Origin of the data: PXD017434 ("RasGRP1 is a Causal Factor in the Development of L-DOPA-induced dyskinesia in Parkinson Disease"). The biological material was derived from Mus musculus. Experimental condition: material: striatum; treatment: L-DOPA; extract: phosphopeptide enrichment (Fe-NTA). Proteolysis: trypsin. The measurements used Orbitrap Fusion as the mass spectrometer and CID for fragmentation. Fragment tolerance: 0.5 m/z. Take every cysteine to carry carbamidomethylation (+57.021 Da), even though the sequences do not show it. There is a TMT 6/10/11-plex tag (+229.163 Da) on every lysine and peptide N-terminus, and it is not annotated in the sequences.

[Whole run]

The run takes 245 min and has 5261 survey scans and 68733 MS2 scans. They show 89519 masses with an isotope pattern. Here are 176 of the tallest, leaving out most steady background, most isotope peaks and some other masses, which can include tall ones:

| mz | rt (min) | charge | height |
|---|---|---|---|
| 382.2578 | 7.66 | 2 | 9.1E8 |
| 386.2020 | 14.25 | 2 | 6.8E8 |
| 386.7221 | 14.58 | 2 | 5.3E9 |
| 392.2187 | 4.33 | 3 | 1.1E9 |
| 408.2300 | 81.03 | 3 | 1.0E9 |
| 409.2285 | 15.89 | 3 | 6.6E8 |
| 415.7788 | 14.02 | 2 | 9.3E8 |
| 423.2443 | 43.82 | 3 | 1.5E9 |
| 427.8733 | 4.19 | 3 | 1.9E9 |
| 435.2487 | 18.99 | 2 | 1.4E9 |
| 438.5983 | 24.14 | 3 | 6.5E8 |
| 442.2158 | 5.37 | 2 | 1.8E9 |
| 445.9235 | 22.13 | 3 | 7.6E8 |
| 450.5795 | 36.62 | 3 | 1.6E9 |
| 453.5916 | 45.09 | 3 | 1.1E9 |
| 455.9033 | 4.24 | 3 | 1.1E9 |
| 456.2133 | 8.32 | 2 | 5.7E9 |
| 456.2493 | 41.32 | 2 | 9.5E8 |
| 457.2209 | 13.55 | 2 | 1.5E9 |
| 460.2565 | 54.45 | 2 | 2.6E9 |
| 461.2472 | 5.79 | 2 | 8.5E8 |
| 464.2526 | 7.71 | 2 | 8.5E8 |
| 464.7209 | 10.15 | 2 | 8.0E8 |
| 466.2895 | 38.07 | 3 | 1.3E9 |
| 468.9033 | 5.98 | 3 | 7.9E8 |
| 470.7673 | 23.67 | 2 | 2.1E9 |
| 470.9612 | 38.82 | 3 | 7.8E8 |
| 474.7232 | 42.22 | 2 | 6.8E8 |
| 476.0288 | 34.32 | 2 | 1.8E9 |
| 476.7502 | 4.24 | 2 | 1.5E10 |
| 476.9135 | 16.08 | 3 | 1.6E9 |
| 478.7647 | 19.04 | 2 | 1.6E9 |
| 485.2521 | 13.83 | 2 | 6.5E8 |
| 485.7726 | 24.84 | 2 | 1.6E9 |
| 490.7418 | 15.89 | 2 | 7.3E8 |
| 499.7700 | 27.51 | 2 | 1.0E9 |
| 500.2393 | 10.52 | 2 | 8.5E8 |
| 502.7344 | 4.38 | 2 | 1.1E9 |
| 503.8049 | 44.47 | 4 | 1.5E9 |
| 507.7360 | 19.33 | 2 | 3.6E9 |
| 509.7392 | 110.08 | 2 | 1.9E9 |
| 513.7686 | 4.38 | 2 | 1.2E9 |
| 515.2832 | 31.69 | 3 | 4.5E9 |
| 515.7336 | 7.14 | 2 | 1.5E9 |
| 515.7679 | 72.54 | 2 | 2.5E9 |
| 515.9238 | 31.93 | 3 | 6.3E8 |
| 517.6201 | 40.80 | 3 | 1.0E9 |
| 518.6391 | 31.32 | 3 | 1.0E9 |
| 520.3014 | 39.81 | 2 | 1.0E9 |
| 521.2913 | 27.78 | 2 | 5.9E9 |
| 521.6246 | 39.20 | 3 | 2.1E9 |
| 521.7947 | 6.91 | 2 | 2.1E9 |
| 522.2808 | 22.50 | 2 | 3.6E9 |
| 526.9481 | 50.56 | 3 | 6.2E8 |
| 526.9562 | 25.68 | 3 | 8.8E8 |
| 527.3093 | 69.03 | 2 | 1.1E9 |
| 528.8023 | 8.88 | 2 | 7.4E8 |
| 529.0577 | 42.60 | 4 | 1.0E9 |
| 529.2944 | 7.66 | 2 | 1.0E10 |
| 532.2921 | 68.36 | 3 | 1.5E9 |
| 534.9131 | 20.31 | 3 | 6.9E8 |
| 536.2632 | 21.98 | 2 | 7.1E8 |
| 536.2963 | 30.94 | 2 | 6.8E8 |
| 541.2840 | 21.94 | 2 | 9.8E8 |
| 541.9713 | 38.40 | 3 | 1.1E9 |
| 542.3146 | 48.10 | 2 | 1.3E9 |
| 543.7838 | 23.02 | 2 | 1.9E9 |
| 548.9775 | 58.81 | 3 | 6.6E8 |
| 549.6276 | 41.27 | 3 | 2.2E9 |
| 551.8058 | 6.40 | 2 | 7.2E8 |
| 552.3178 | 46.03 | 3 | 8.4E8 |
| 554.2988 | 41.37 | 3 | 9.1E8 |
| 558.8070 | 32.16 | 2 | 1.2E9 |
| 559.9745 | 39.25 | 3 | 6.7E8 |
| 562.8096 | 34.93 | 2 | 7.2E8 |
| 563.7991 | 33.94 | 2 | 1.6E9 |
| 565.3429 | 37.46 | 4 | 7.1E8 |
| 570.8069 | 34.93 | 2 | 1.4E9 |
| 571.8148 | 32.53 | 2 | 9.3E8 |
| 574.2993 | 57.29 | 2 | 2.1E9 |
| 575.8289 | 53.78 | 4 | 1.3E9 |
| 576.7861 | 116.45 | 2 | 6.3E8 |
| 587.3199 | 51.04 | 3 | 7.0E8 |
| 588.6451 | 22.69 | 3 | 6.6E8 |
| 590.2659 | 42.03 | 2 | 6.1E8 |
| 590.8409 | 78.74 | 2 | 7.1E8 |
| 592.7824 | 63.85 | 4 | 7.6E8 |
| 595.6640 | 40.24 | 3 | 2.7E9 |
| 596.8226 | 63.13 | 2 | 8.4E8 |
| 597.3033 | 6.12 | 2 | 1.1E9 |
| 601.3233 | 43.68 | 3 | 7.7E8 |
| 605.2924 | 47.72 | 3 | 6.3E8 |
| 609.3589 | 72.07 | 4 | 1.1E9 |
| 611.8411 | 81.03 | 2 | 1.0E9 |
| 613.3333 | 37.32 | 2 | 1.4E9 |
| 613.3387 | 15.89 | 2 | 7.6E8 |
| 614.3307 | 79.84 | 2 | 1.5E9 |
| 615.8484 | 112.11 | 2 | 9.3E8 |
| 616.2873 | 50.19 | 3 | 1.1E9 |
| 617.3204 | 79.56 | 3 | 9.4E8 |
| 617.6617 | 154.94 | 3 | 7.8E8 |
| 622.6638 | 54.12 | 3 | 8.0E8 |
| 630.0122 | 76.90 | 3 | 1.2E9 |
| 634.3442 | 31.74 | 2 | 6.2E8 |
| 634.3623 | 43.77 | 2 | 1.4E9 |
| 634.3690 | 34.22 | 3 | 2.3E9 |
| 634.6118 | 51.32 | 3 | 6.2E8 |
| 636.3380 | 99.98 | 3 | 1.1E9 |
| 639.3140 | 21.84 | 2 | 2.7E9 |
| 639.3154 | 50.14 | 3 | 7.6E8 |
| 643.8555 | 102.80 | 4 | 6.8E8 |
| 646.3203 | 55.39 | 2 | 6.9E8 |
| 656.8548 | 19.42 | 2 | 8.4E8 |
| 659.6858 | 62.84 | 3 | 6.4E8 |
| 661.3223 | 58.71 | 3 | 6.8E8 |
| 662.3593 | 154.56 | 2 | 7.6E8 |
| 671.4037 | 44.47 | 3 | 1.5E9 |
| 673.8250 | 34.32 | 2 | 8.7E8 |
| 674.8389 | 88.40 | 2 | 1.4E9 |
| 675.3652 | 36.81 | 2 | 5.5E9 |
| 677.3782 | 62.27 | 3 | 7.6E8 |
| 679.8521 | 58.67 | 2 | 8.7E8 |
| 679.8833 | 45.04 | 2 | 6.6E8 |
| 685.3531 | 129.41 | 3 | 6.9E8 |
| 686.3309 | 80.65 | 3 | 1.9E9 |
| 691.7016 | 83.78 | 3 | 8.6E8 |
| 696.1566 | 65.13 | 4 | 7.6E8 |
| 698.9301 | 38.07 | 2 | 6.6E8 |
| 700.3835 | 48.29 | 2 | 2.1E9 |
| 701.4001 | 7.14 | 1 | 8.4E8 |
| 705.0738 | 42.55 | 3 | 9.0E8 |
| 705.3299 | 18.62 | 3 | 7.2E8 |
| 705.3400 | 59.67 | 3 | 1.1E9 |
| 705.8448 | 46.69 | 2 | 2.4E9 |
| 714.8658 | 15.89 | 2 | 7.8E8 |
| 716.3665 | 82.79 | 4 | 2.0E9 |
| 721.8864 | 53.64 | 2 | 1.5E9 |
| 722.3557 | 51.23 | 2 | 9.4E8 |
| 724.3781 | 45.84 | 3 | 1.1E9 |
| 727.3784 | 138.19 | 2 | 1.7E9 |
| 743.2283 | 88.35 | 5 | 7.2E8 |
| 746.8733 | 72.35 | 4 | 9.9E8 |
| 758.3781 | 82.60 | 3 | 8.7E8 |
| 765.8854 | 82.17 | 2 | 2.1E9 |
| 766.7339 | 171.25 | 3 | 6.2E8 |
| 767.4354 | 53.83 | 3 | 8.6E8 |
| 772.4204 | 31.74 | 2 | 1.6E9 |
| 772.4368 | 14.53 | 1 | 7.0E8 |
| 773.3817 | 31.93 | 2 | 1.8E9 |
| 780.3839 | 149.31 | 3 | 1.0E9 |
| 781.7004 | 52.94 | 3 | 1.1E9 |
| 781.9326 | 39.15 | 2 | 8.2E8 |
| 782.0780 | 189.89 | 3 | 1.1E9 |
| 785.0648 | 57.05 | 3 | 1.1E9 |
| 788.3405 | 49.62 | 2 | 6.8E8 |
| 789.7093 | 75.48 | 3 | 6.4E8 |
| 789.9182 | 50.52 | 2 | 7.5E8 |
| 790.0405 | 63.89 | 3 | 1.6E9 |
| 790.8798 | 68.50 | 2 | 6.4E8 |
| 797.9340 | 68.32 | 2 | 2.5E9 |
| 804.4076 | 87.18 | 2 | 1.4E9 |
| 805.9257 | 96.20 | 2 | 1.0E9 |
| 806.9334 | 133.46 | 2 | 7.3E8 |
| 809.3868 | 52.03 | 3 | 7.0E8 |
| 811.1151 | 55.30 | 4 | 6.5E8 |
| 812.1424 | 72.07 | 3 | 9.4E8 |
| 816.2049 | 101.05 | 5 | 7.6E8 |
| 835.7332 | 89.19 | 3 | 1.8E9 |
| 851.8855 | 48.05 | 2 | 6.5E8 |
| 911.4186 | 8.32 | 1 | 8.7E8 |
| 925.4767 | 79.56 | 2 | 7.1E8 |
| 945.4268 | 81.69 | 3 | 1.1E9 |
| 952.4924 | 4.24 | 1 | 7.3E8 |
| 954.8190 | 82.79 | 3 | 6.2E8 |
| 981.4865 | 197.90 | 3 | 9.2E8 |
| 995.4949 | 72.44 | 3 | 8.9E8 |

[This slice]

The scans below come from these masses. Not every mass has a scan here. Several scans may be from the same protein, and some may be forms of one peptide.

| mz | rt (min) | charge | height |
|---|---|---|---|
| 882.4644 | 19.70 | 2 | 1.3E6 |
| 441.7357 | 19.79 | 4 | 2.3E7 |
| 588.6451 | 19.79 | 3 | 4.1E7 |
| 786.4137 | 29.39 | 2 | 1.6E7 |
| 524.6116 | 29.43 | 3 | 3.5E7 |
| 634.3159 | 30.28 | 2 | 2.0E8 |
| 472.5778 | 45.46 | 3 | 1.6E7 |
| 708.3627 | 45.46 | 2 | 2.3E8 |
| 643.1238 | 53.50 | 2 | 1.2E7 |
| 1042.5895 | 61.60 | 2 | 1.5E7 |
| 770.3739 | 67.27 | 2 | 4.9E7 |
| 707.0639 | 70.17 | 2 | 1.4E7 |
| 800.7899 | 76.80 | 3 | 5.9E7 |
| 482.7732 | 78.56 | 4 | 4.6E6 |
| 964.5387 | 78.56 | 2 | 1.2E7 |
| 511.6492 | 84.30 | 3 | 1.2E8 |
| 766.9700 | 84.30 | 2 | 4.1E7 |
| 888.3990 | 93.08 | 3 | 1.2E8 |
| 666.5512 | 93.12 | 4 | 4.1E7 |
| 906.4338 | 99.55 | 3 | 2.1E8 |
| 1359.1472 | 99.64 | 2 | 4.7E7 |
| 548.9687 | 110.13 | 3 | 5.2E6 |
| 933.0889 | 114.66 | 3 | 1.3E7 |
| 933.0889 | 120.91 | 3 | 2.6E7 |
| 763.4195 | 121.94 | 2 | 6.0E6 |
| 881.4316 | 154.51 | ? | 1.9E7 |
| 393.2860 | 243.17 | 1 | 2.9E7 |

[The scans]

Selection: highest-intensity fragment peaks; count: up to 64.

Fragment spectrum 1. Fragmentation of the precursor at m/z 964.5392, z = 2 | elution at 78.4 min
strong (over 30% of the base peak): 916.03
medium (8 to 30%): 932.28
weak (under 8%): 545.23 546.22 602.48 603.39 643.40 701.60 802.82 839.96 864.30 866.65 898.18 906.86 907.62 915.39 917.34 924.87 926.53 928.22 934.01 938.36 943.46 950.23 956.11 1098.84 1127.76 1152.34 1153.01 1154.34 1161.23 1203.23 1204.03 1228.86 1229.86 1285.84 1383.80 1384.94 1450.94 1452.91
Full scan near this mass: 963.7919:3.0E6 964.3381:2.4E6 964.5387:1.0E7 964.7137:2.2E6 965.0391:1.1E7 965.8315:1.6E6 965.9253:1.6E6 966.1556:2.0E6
Peak annotations:
916.03: prec-98(2+)
545.23: b3
643.40: y8-98(2+)
1285.84: y8-98
546.22: b3 iso1
Peptide call: VTDGISKS(ph)PEK
Confidence in the match: 85%
Other contenders: VTDGIS(ph)KSPEK, 5%

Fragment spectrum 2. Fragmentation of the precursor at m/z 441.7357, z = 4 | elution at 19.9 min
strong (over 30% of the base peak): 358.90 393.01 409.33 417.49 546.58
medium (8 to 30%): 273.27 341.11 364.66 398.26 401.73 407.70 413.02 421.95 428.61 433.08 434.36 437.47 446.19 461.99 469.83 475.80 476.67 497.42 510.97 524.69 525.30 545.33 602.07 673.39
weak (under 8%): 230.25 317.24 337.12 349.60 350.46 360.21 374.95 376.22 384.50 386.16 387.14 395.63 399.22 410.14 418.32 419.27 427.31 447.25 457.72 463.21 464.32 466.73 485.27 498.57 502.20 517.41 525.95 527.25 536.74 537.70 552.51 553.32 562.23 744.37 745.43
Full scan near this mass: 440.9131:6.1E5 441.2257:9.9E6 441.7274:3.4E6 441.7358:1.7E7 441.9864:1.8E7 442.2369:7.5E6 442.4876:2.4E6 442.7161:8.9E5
Peak annotations:
358.90: y4(2+)
417.49: prec-98(4+)
546.58: y7(2+)
524.69: b7(2+) or b8-98(2+)
461.99: y6-98(2+)
475.80: b7-98(2+)
497.42: y7-98(2+)
545.33: b3
510.97: y6(2+)
446.19: b2
437.47: prec-18(4+)
341.11: y6(3+)
673.39: b4
376.22: y1
744.37: b5
447.25: b2 iso1
517.41: a3
317.24: b1
Peptide call: SEVQAHS(ph)PSRK
Confidence in the match: 98%

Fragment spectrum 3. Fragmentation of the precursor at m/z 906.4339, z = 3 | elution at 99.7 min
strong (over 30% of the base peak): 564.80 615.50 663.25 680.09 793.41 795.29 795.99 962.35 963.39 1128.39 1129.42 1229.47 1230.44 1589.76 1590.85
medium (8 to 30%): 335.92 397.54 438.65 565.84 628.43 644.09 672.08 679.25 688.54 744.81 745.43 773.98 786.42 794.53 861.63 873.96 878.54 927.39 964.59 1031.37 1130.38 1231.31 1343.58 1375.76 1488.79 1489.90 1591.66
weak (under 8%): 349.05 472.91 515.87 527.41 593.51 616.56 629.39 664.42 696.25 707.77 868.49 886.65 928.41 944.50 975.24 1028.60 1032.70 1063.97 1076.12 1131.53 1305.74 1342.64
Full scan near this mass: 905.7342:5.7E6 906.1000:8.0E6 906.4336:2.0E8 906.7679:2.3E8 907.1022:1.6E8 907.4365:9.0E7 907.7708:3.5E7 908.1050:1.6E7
Peak annotations:
1128.39: y10
564.80: y10(2+)
1129.42: y10 iso1
793.41: y7
795.29: b15(2+)
615.50: y11(2+)
962.35: b8 or b19-98(2+)
663.25: b5
1229.47: y11
1589.76: b15
1590.85: b15 iso1
1488.79: b14
794.53: y7 iso1
688.54: b13(2+)
744.81: b14(2+)
679.25: y6-17 or b13-18(2+)
1489.90: b14 iso1
873.96: prec-98(3+)
1031.37: y9
438.65: y8-98(2+)
878.54: y17(2+)
1375.76: b13
672.08: y12(2+)
786.42: b15-18(2+)
664.42: b5 iso1
349.05: y3
1342.64: y12
707.77: y13(2+)
515.87: y10-98(2+)
696.25: y6
944.50: b8-18
Peptide call: SGTSTPTTPGSTAITPGT(ph)PPSYSSR
Confidence in the match: 99%

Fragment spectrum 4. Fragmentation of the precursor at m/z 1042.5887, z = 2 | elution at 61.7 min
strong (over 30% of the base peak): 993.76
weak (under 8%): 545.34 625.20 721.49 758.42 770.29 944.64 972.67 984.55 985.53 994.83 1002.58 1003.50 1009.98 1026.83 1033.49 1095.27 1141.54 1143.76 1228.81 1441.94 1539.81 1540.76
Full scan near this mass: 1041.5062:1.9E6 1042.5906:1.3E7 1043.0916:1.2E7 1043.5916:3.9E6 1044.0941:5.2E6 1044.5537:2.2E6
Peak annotations:
993.76: prec-98(2+)
1539.81: y9
545.34: b3
758.42: y4
1228.81: b8-98
1441.94: y9-98
1033.49: prec-18(2+)
721.49: y9-98(2+)
1540.76: y9 iso1
Peptide call: VTDGISKS(ph)PEKR
Confidence in the match: 40%
Other contenders: VTDGIS(ph)KSPEKR, 20%

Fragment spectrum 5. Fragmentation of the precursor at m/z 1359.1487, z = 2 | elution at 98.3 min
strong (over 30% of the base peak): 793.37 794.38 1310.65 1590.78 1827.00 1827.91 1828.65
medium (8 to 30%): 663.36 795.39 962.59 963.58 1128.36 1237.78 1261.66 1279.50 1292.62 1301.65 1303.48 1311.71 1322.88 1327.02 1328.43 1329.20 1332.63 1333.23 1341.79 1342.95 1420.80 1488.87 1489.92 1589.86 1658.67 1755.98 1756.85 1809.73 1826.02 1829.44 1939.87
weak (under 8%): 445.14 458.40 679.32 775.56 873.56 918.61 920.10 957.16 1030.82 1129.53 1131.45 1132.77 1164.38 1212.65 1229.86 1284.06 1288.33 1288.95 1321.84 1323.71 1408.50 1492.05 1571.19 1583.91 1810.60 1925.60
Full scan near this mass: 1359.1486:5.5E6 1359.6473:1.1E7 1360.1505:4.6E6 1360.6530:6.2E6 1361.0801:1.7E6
Same neutral mass as scan 3, in a different charge state. The peaks in common include scan 3's b5, b14, b15, y7 and y10.
Peak annotations:
793.37: y7
1310.65: prec-98(2+)
1827.91: b18-98 iso1
1827.00: b18-98
1589.86: b15
1658.67: y16
1489.92: b14 iso1
962.59: b8
1488.87: b14
663.36: b5
1939.87: y19-18
963.58: b8 iso1
1128.36: y10
1756.85: y17 iso1
1755.98: y17
679.32: y6-17
920.10: y18-18(2+)
1131.45: y11-98
1212.65: y11-17
1129.53: y10 iso1
Peptide call: SGTSTPTTPGSTAITPGT(ph)PPSYSSR
Confidence in the match: 80%

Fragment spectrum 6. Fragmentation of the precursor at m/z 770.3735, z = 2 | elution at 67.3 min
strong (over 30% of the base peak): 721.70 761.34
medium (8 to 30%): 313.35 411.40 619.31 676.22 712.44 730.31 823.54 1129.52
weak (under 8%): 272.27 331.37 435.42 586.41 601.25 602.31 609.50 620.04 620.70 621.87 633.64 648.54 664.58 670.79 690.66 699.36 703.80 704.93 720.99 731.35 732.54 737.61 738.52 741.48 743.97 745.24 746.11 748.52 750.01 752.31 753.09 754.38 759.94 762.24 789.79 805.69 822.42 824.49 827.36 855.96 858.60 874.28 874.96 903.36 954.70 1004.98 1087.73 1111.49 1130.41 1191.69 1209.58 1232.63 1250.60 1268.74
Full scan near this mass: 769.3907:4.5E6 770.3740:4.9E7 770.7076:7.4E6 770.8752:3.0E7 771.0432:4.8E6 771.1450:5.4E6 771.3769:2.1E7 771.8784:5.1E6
Peak annotations:
721.70: prec-98(2+)
761.34: prec-18(2+)
619.31: y5
823.54: b7-98
712.44: a6
1209.58: y11
272.27: y2
586.41: b4
1087.73: b9-18
1250.60: b10-18
1111.49: y11-98
903.36: b7-18
435.42: y3
331.37: b1
1268.74: b10
824.49: b7-98 iso1
Peptide call: TPGTPGT(ph)PSYPR
Confidence in the match: 40%
Other contenders: T(ph)PGTPGTPSYPR, 35%; TPGT(ph)PGTPSYPR, 15%

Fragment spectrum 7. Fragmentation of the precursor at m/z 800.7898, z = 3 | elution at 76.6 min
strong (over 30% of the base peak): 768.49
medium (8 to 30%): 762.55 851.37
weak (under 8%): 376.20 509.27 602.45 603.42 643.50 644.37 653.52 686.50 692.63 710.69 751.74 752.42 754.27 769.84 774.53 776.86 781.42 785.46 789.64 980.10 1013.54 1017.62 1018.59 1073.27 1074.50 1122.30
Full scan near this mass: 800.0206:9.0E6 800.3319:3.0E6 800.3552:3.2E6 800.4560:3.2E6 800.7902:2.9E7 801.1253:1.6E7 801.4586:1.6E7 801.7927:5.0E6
Peak annotations:
768.49: prec-98(3+)
851.37: b10-98(2+)
602.45: y3
692.63: y8(2+)
1017.62: b5
643.50: y8-98(2+)
1074.50: b6
509.27: b5(2+)
752.42: y4-17
751.74: y10-98(2+)
603.42: y3 iso1
1018.59: b5 iso1
Peptide call: DKVTDGISKS(ph)PEK
Confidence in the match: 80%
Other contenders: DKVTDGIS(ph)KSPEK, 10%

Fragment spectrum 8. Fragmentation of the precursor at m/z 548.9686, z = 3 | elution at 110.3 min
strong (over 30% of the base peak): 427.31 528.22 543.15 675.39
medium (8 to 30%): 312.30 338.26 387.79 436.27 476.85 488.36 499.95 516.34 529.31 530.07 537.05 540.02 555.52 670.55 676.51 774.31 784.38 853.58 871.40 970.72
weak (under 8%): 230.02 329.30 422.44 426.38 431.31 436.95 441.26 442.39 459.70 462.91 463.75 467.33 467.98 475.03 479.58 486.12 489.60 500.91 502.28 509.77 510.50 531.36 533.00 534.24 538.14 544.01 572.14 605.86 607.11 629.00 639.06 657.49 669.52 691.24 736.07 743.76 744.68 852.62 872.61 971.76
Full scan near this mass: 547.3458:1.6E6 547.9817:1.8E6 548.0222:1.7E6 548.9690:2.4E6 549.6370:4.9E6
Peak annotations:
675.39: y5
427.31: b6-18(2+)
543.15: prec-18(3+)
528.22: y4
853.58: b6-18
436.27: b6(2+)
670.55: b4
676.51: y5 iso1
488.36: y8(2+)
338.26: y5(2+)
871.40: b6
537.05: y9-18(2+)
476.85: b7-18(2+)
784.38: b5
387.79: y6(2+)
312.30: y2
970.72: b7
555.52: b3
774.31: y6
442.39: b2
441.26: y3
736.07: b11(2+)
431.31: y7(2+)
971.76: b7 iso1
Peptide call: IVLDNSVFSEHR
Confidence in the match: 99%

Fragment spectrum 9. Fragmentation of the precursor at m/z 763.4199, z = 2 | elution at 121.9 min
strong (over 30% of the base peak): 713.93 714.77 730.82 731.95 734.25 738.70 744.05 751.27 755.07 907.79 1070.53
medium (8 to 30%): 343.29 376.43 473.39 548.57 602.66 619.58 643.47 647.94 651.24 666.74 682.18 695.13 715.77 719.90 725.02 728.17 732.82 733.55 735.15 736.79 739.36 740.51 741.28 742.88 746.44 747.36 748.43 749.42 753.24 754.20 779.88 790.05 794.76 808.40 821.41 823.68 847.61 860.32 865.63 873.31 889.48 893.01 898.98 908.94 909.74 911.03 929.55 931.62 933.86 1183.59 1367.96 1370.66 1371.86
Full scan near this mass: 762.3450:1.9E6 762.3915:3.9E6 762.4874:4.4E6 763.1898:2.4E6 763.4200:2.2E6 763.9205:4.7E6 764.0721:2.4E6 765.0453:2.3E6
Peak annotations:
907.79: y8
1070.53: y9
343.29: b1
1183.59: y10
847.61: b5
733.55: b4
908.94: y8 iso1
619.58: b3
929.55: b6-17
889.48: y8-18
Peptide call: LLYNNVSNFGR
Confidence in the match: 70%

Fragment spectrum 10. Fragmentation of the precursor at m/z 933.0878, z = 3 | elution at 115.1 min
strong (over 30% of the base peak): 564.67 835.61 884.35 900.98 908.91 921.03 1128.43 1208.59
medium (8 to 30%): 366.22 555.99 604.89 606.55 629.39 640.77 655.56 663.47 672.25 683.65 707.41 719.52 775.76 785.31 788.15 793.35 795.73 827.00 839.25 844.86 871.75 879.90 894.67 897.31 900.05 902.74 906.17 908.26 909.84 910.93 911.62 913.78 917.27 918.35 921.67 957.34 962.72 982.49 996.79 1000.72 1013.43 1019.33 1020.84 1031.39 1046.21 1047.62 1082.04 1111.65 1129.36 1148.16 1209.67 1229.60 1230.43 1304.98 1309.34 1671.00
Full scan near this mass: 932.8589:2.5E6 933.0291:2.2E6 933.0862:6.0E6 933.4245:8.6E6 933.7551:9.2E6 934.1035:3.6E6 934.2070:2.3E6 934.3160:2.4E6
Peak annotations:
564.67: y10(2+)
884.35: b16(2+)
1128.43: y10
835.61: b15(2+)
962.72: b8
719.52: b13-18(2+)
1229.60: y11
918.35: y17(2+)
785.31: b14(2+)
1129.36: y10 iso1
1019.33: y20-98(2+) or y19(2+)
663.47: b5
793.35: y7
957.34: y8-17
707.41: y13(2+)
672.25: y12(2+)
1031.39: y9
1013.43: y9-18
Peptide call: SGTSTPTTPGS(ph)TAITPGT(ph)PPSYSSR
Confidence in the match: 20%
Other contenders: SGTSTPTTPGST(ph)AITPGT(ph)PPSYSSR, 15%; SGTSTPTTPGSTAIT(ph)PGT(ph)PPSYSSR, 10%; SGTSTPTT(ph)PGSTAITPGT(ph)PPSYSSR, 5%

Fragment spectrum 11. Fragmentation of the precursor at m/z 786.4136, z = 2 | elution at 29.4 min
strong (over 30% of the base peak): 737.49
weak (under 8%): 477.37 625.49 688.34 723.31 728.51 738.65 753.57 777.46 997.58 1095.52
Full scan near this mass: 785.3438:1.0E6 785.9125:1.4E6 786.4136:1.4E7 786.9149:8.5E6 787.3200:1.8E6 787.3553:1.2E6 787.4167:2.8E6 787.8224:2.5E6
Peak annotations:
737.49: prec-98(2+)
477.37: y2
777.46: prec-18(2+)
1095.52: b7
723.31: b4
997.58: b7-98
625.49: b4-98
Peptide call: RAVS(ph)EQDTK
Confidence in the match: 90%

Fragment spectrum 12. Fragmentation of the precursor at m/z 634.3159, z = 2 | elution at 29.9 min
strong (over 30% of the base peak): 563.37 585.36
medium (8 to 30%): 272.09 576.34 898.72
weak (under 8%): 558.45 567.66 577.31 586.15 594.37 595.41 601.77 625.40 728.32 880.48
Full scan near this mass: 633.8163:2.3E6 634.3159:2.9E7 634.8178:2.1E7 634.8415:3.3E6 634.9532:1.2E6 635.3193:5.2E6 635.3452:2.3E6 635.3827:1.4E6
Peak annotations:
585.36: prec-98(2+)
272.09: y2
625.40: prec-18(2+)
728.32: b5
Peptide call: QAEAVTS(ph)PR
Confidence in the match: 80%
Other contenders: QAEAVT(ph)SPR, 5%

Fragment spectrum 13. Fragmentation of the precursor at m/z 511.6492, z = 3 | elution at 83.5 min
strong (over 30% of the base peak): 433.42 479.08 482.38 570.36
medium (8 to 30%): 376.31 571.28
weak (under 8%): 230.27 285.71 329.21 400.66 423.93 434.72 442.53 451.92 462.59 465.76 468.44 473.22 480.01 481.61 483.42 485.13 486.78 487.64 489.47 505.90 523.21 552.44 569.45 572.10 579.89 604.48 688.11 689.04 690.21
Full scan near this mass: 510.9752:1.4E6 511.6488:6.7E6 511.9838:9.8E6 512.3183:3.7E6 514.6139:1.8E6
Peak annotations:
482.38: b6(2+)
479.08: prec-98(3+)
433.42: b6-98(2+)
570.36: y3
376.31: y1 or y4(2+)
571.28: y3 iso1
505.90: prec-18(3+)
Peptide call: VAIIRT(ph)PPK
Confidence in the match: 98%

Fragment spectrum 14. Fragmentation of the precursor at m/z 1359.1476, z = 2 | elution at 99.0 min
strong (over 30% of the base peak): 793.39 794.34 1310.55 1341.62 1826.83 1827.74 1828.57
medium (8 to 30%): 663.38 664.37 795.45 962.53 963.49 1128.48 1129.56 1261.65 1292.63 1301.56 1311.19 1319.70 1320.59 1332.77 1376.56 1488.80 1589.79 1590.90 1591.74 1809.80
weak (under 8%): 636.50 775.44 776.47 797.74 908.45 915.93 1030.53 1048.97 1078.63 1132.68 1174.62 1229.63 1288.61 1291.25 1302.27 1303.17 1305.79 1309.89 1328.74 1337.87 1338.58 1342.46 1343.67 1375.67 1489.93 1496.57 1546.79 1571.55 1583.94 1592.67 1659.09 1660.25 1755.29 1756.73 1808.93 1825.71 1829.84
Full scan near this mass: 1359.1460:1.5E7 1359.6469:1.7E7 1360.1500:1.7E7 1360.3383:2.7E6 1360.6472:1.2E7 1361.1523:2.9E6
Same neutral mass as scan 3, in a different charge state. Recurring here: that scan's b5, b13, b14, b15, y7, y10 and y11.
Peak annotations:
1310.55: prec-98(2+)
793.39: y7
1827.74: b18-98 iso1
1826.83: b18-98
1128.48: y10
1589.79: b15
663.38: b5
1488.80: b14
1129.56: y10 iso1
664.37: b5 iso1
962.53: b8
1489.93: b14 iso1
1229.63: y11
1375.67: b13
775.44: y7-18
1030.53: y10-98
1078.63: y21(2+)
Peptide call: SGTSTPTTPGSTAITPGT(ph)PPSYSSR
Confidence in the match: 85%

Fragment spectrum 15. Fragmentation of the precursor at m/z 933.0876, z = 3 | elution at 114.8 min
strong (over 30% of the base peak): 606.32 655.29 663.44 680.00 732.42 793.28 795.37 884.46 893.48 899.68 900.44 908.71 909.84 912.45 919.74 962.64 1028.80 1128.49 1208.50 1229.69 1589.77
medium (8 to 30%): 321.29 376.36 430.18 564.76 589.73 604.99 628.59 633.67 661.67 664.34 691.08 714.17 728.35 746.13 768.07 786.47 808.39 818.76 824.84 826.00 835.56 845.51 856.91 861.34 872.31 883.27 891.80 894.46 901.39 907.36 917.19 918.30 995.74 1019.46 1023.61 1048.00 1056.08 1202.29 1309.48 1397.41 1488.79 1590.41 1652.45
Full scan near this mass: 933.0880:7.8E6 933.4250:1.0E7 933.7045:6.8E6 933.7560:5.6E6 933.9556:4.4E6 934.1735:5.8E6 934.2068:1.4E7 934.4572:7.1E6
Relative to scan 14, the neutral mass is about 79.96 Da heavier. The peaks in common include that scan's b5, b8, b14, y7 and y10. Moved by the same mass: scan 14's y11 to 1309.48.
Peak annotations:
900.44: prec-98(3+)
1128.49: y10
606.32: y11-98(2+)
655.29: y11(2+)
912.45: b17(2+)
793.28: y7
663.44: b5
962.64: b8
564.76: y10(2+)
1309.48: y11
1488.79: b14
835.56: b15(2+)
1019.46: y19(2+)
786.47: b15-98(2+)
664.34: b5 iso1
918.30: y17(2+)
Peptide call: SGTSTPTTPGSTAIT(ph)PGT(ph)PPSYSSR
Confidence in the match: 60%
Other contenders: SGTSTPTTPGS(ph)TAITPGT(ph)PPSYSSR, 10%; SGTSTPTTPGST(ph)AITPGT(ph)PPSYSSR, 5%

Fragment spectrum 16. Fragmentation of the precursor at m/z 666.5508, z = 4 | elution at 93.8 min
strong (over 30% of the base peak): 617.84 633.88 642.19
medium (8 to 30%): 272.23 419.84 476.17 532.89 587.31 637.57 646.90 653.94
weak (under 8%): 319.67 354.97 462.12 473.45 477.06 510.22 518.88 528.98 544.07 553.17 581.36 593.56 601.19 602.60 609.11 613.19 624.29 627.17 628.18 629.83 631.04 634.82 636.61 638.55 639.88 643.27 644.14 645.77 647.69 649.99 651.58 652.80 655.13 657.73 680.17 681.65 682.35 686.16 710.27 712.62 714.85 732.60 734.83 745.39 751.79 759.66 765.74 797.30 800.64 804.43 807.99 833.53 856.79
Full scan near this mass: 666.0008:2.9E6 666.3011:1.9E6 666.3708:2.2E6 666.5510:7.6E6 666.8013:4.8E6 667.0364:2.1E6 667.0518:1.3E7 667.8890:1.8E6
Peak annotations:
642.19: prec-98(4+)
419.84: b6(2+)
476.17: b7(2+)
532.89: b8(2+)
272.23: y2
581.36: b3
Peptide call: VDHGAEIITQS(ph)PSRS(ph)SVAS(ph)PR
Confidence in the match: 20%
Other contenders: VDHGAEIITQS(ph)PSRSS(ph)VAS(ph)PR, 20%; VDHGAEIITQS(ph)PS(ph)RSSVAS(ph)PR, 20%; VDHGAEIITQSPSRS(ph)S(ph)VAS(ph)PR, 10%

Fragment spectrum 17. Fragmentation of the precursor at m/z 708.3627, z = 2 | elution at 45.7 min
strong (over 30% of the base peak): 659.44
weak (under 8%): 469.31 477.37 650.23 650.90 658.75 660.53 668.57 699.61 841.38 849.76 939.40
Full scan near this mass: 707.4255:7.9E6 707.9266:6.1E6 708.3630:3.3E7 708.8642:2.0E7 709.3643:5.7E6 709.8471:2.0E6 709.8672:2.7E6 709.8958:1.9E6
Peak annotations:
659.44: prec-98(2+)
699.61: prec-18(2+)
477.37: y2
841.38: b6-98
469.31: b3-98
939.40: b6
Peptide call: AVS(ph)EQDTK
Confidence in the match: 90%

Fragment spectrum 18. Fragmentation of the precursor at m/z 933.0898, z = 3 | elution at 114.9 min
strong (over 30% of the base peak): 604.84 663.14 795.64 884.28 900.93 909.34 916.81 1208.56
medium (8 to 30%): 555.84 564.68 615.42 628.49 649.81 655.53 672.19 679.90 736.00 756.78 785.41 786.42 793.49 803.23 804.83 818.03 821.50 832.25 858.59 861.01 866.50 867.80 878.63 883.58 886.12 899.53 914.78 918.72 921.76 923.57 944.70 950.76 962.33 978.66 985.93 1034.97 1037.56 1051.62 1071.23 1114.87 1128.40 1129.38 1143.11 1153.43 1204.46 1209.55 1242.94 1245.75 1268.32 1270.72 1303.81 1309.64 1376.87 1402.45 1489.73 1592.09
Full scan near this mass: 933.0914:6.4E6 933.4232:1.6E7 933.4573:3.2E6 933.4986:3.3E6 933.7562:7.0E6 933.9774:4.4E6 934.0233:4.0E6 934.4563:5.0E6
Peak annotations:
909.34: y17-18(2+)
884.28: b16(2+)
663.14: b5
1128.40: y10
962.33: b8
1051.62: b19(2+)
564.68: y10(2+)
793.49: y7
1129.38: y10 iso1
918.72: y17(2+)
736.00: b14-18(2+)
Peptide call: SGTSTPTTPGSTAIT(ph)PGT(ph)PPSYSSR
Confidence in the match: 20%
Other contenders: SGTSTPTT(ph)PGSTAITPGT(ph)PPSYSSR, 10%; SGTSTPTTPGS(ph)TAITPGT(ph)PPSYSSR, 10%; SGTSTPTTPGSTAITPGT(ph)PPSYS(ph)SR, 10%

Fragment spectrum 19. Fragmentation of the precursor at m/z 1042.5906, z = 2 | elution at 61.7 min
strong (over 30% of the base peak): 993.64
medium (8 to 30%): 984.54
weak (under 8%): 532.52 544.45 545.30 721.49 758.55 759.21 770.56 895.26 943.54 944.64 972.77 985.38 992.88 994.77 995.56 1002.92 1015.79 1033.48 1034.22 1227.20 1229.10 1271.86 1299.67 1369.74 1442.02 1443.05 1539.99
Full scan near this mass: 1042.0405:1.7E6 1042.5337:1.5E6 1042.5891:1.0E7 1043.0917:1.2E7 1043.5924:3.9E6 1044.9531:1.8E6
Peak annotations:
993.64: prec-98(2+)
1539.99: y9
1229.10: b8-98
545.30: b3
758.55: y4
1033.48: prec-18(2+)
721.49: y9-98(2+)
1442.02: y9-98
770.56: y9(2+)
1443.05: y9-98 iso1
1271.86: y7-98
532.52: y2
Peptide call: VTDGISKS(ph)PEKR
Confidence in the match: 75%
Other contenders: VTDGIS(ph)KSPEKR, 15%

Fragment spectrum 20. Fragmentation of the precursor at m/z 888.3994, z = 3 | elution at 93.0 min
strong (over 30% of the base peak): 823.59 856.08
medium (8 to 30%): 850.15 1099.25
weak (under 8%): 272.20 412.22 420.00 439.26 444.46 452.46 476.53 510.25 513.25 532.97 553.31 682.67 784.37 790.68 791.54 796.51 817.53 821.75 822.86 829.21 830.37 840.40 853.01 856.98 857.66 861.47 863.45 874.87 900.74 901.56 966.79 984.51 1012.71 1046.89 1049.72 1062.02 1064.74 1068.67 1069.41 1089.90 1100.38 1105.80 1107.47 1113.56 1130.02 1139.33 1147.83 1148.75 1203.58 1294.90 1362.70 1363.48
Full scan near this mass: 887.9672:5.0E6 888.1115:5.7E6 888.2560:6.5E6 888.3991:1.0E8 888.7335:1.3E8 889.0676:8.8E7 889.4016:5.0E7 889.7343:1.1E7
Peak annotations:
856.08: prec-98(3+)
863.45: y7
444.46: b2
1064.74: b8
1046.89: b8-18
272.20: y2
Peptide call: VDHGAEIITQS(ph)PSRS(ph)SVAS(ph)PR
Confidence in the match: 50%
Other contenders: VDHGAEIITQS(ph)PSRSS(ph)VAS(ph)PR, 20%; VDHGAEIIT(ph)QSPSRS(ph)SVAS(ph)PR, 5%; VDHGAEIITQS(ph)PS(ph)RSSVAS(ph)PR, 5%

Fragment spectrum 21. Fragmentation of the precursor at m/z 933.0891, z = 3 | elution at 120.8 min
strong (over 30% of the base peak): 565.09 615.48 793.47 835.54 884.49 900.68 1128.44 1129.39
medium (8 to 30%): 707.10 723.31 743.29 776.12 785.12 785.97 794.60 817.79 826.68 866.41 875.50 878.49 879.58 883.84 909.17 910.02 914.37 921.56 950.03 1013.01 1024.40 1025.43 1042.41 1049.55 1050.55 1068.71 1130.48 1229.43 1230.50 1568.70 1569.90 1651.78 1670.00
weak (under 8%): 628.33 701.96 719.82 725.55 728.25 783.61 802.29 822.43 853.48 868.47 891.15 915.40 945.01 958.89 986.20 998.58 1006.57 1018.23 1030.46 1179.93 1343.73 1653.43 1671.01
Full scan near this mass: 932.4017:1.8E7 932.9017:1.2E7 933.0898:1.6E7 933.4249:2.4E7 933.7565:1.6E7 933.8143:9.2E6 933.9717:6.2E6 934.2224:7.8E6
Peak annotations:
565.09: y10(2+)
1128.44: y10
835.54: b15(2+)
1129.39: y10 iso1
900.68: prec-98(3+)
615.48: y11(2+)
793.47: y7
1229.43: y11
1024.40: b8-18
878.49: y17(2+)
1230.50: y11 iso1
1568.70: b14
785.12: b14(2+)
707.10: y13(2+)
1042.41: b8
1670.00: b15
883.84: b16(2+)
1651.78: b15-18
743.29: b5
1025.43: b8-18 iso1
794.60: y7 iso1
728.25: b13(2+)
1030.46: y10-98
822.43: b6-18
1671.01: b15 iso1
Peptide call: SGTST(ph)PTTPGSTAITPGT(ph)PPSYSSR
Confidence in the match: 35%
Other contenders: SGTS(ph)TPTTPGSTAITPGT(ph)PPSYSSR, 20%; SGT(ph)STPTTPGSTAITPGT(ph)PPSYSSR, 15%; S(ph)GTSTPTTPGSTAITPGT(ph)PPSYSSR, 10%

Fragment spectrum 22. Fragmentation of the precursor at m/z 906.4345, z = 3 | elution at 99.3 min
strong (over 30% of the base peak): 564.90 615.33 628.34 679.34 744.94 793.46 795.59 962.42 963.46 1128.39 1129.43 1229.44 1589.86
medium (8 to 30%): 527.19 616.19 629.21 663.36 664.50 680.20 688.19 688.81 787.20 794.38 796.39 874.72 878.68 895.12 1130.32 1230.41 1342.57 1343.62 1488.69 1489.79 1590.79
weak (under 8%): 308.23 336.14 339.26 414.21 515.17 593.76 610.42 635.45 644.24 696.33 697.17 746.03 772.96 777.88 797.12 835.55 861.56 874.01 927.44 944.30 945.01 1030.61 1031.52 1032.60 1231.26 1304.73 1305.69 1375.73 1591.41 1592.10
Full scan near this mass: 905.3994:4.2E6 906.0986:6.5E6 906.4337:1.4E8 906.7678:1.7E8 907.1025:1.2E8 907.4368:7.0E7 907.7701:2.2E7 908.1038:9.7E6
Same neutral mass as scan 14, in a different charge state and at about the same time. The peaks in common include scan 14's b5, b8, b13, b14, b15, y7, y10 and y11.
Peak annotations:
564.90: y10(2+)
1128.39: y10
795.59: b15(2+)
1129.43: y10 iso1
793.46: y7
962.42: b8
615.33: y11(2+)
744.94: b14(2+)
1589.86: b15
1229.44: y11
963.46: b8 iso1
679.34: b13-18(2+)
663.36: b5
1488.69: b14
1590.79: b15 iso1
794.38: y7 iso1
688.81: b13(2+)
1489.79: b14 iso1
1230.41: y11 iso1
878.68: y17(2+)
1342.57: y12
1343.62: y12 iso1
664.50: b5 iso1
1375.73: b13
1304.73: b12
696.33: y6
1305.69: b12 iso1
Peptide call: SGTSTPTTPGSTAITPGT(ph)PPSYSSR
Confidence in the match: 90%

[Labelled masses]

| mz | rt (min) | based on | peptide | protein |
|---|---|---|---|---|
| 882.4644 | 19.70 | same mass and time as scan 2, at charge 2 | SEVQAHS(ph)PSRK | Map2 |
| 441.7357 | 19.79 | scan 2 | SEVQAHS(ph)PSRK | Map2 |
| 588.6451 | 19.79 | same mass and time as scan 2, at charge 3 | SEVQAHS(ph)PSRK | Map2 |
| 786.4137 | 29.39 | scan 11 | RAVS(ph)EQDTK | Th |
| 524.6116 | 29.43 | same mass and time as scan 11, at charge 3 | RAVS(ph)EQDTK | Th |
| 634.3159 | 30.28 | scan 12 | QAEAVTS(ph)PR (site uncertain) | Th |
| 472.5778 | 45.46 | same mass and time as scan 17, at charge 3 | AVS(ph)EQDTK | Th |
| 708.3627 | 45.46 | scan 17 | AVS(ph)EQDTK | Th |
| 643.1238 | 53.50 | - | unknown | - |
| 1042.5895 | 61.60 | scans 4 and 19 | VTDGISKS(ph)PEKR (site uncertain) | Map2 |
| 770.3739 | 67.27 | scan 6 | TPGTPGT(ph)PSYPR (site uncertain) | Map2 |
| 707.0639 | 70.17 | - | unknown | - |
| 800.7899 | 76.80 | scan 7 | DKVTDGISKS(ph)PEK (site uncertain) | Map2 |
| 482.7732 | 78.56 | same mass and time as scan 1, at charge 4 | VTDGISKS(ph)PEK (site uncertain) | Map2 |
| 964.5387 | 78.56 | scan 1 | VTDGISKS(ph)PEK (site uncertain) | Map2 |
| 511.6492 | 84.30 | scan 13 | VAIIRT(ph)PPK | Map2 |
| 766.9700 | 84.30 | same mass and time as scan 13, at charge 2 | VAIIRT(ph)PPK | Map2 |
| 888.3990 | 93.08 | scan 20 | VDHGAEIITQS(ph)PSRS(ph)SVAS(ph)PR (only a guess) | Map2, if the peptide is right |
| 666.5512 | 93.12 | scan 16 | VDHGAEIITQS(ph)PSRS(ph)SVAS(ph)PR (only a guess) | Map2, if the peptide is right |
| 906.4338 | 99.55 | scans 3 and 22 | SGTSTPTTPGSTAITPGT(ph)PPSYSSR | Map2 |
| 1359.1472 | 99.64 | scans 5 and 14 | SGTSTPTTPGSTAITPGT(ph)PPSYSSR | Map2 |
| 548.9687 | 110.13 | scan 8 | IVLDNSVFSEHR | Cltc |
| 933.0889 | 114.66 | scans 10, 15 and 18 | SGTSTPTTPGSTAIT(ph)PGT(ph)PPSYSSR (uncertain) | Map2, if the peptide is right |
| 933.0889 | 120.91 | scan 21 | SGTST(ph)PTTPGSTAITPGT(ph)PPSYSSR (site uncertain) | Map2 |
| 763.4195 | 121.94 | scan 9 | LLYNNVSNFGR (uncertain) | Cltc, if the peptide is right |
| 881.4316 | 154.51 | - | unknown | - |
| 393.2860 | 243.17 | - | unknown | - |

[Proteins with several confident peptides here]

- Scans 1, 2, 3, 6, 7, 13, 14, 19, 21 and 22: 7 peptides of Microtubule-associated protein 2 (Map2, P20357). These scans cover residues 1479-1489, 1530-1543, 1592-1628 and 1645-1653 of its 1828 residues. Scans 4, 5, 10, 15, 16, 18 and 20 may belong here too.
- Scans 11, 12 and 17: 3 peptides of Tyrosine 3-monooxygenase (Th, P24529). These scans cover residues 16-33 of its 498 residues.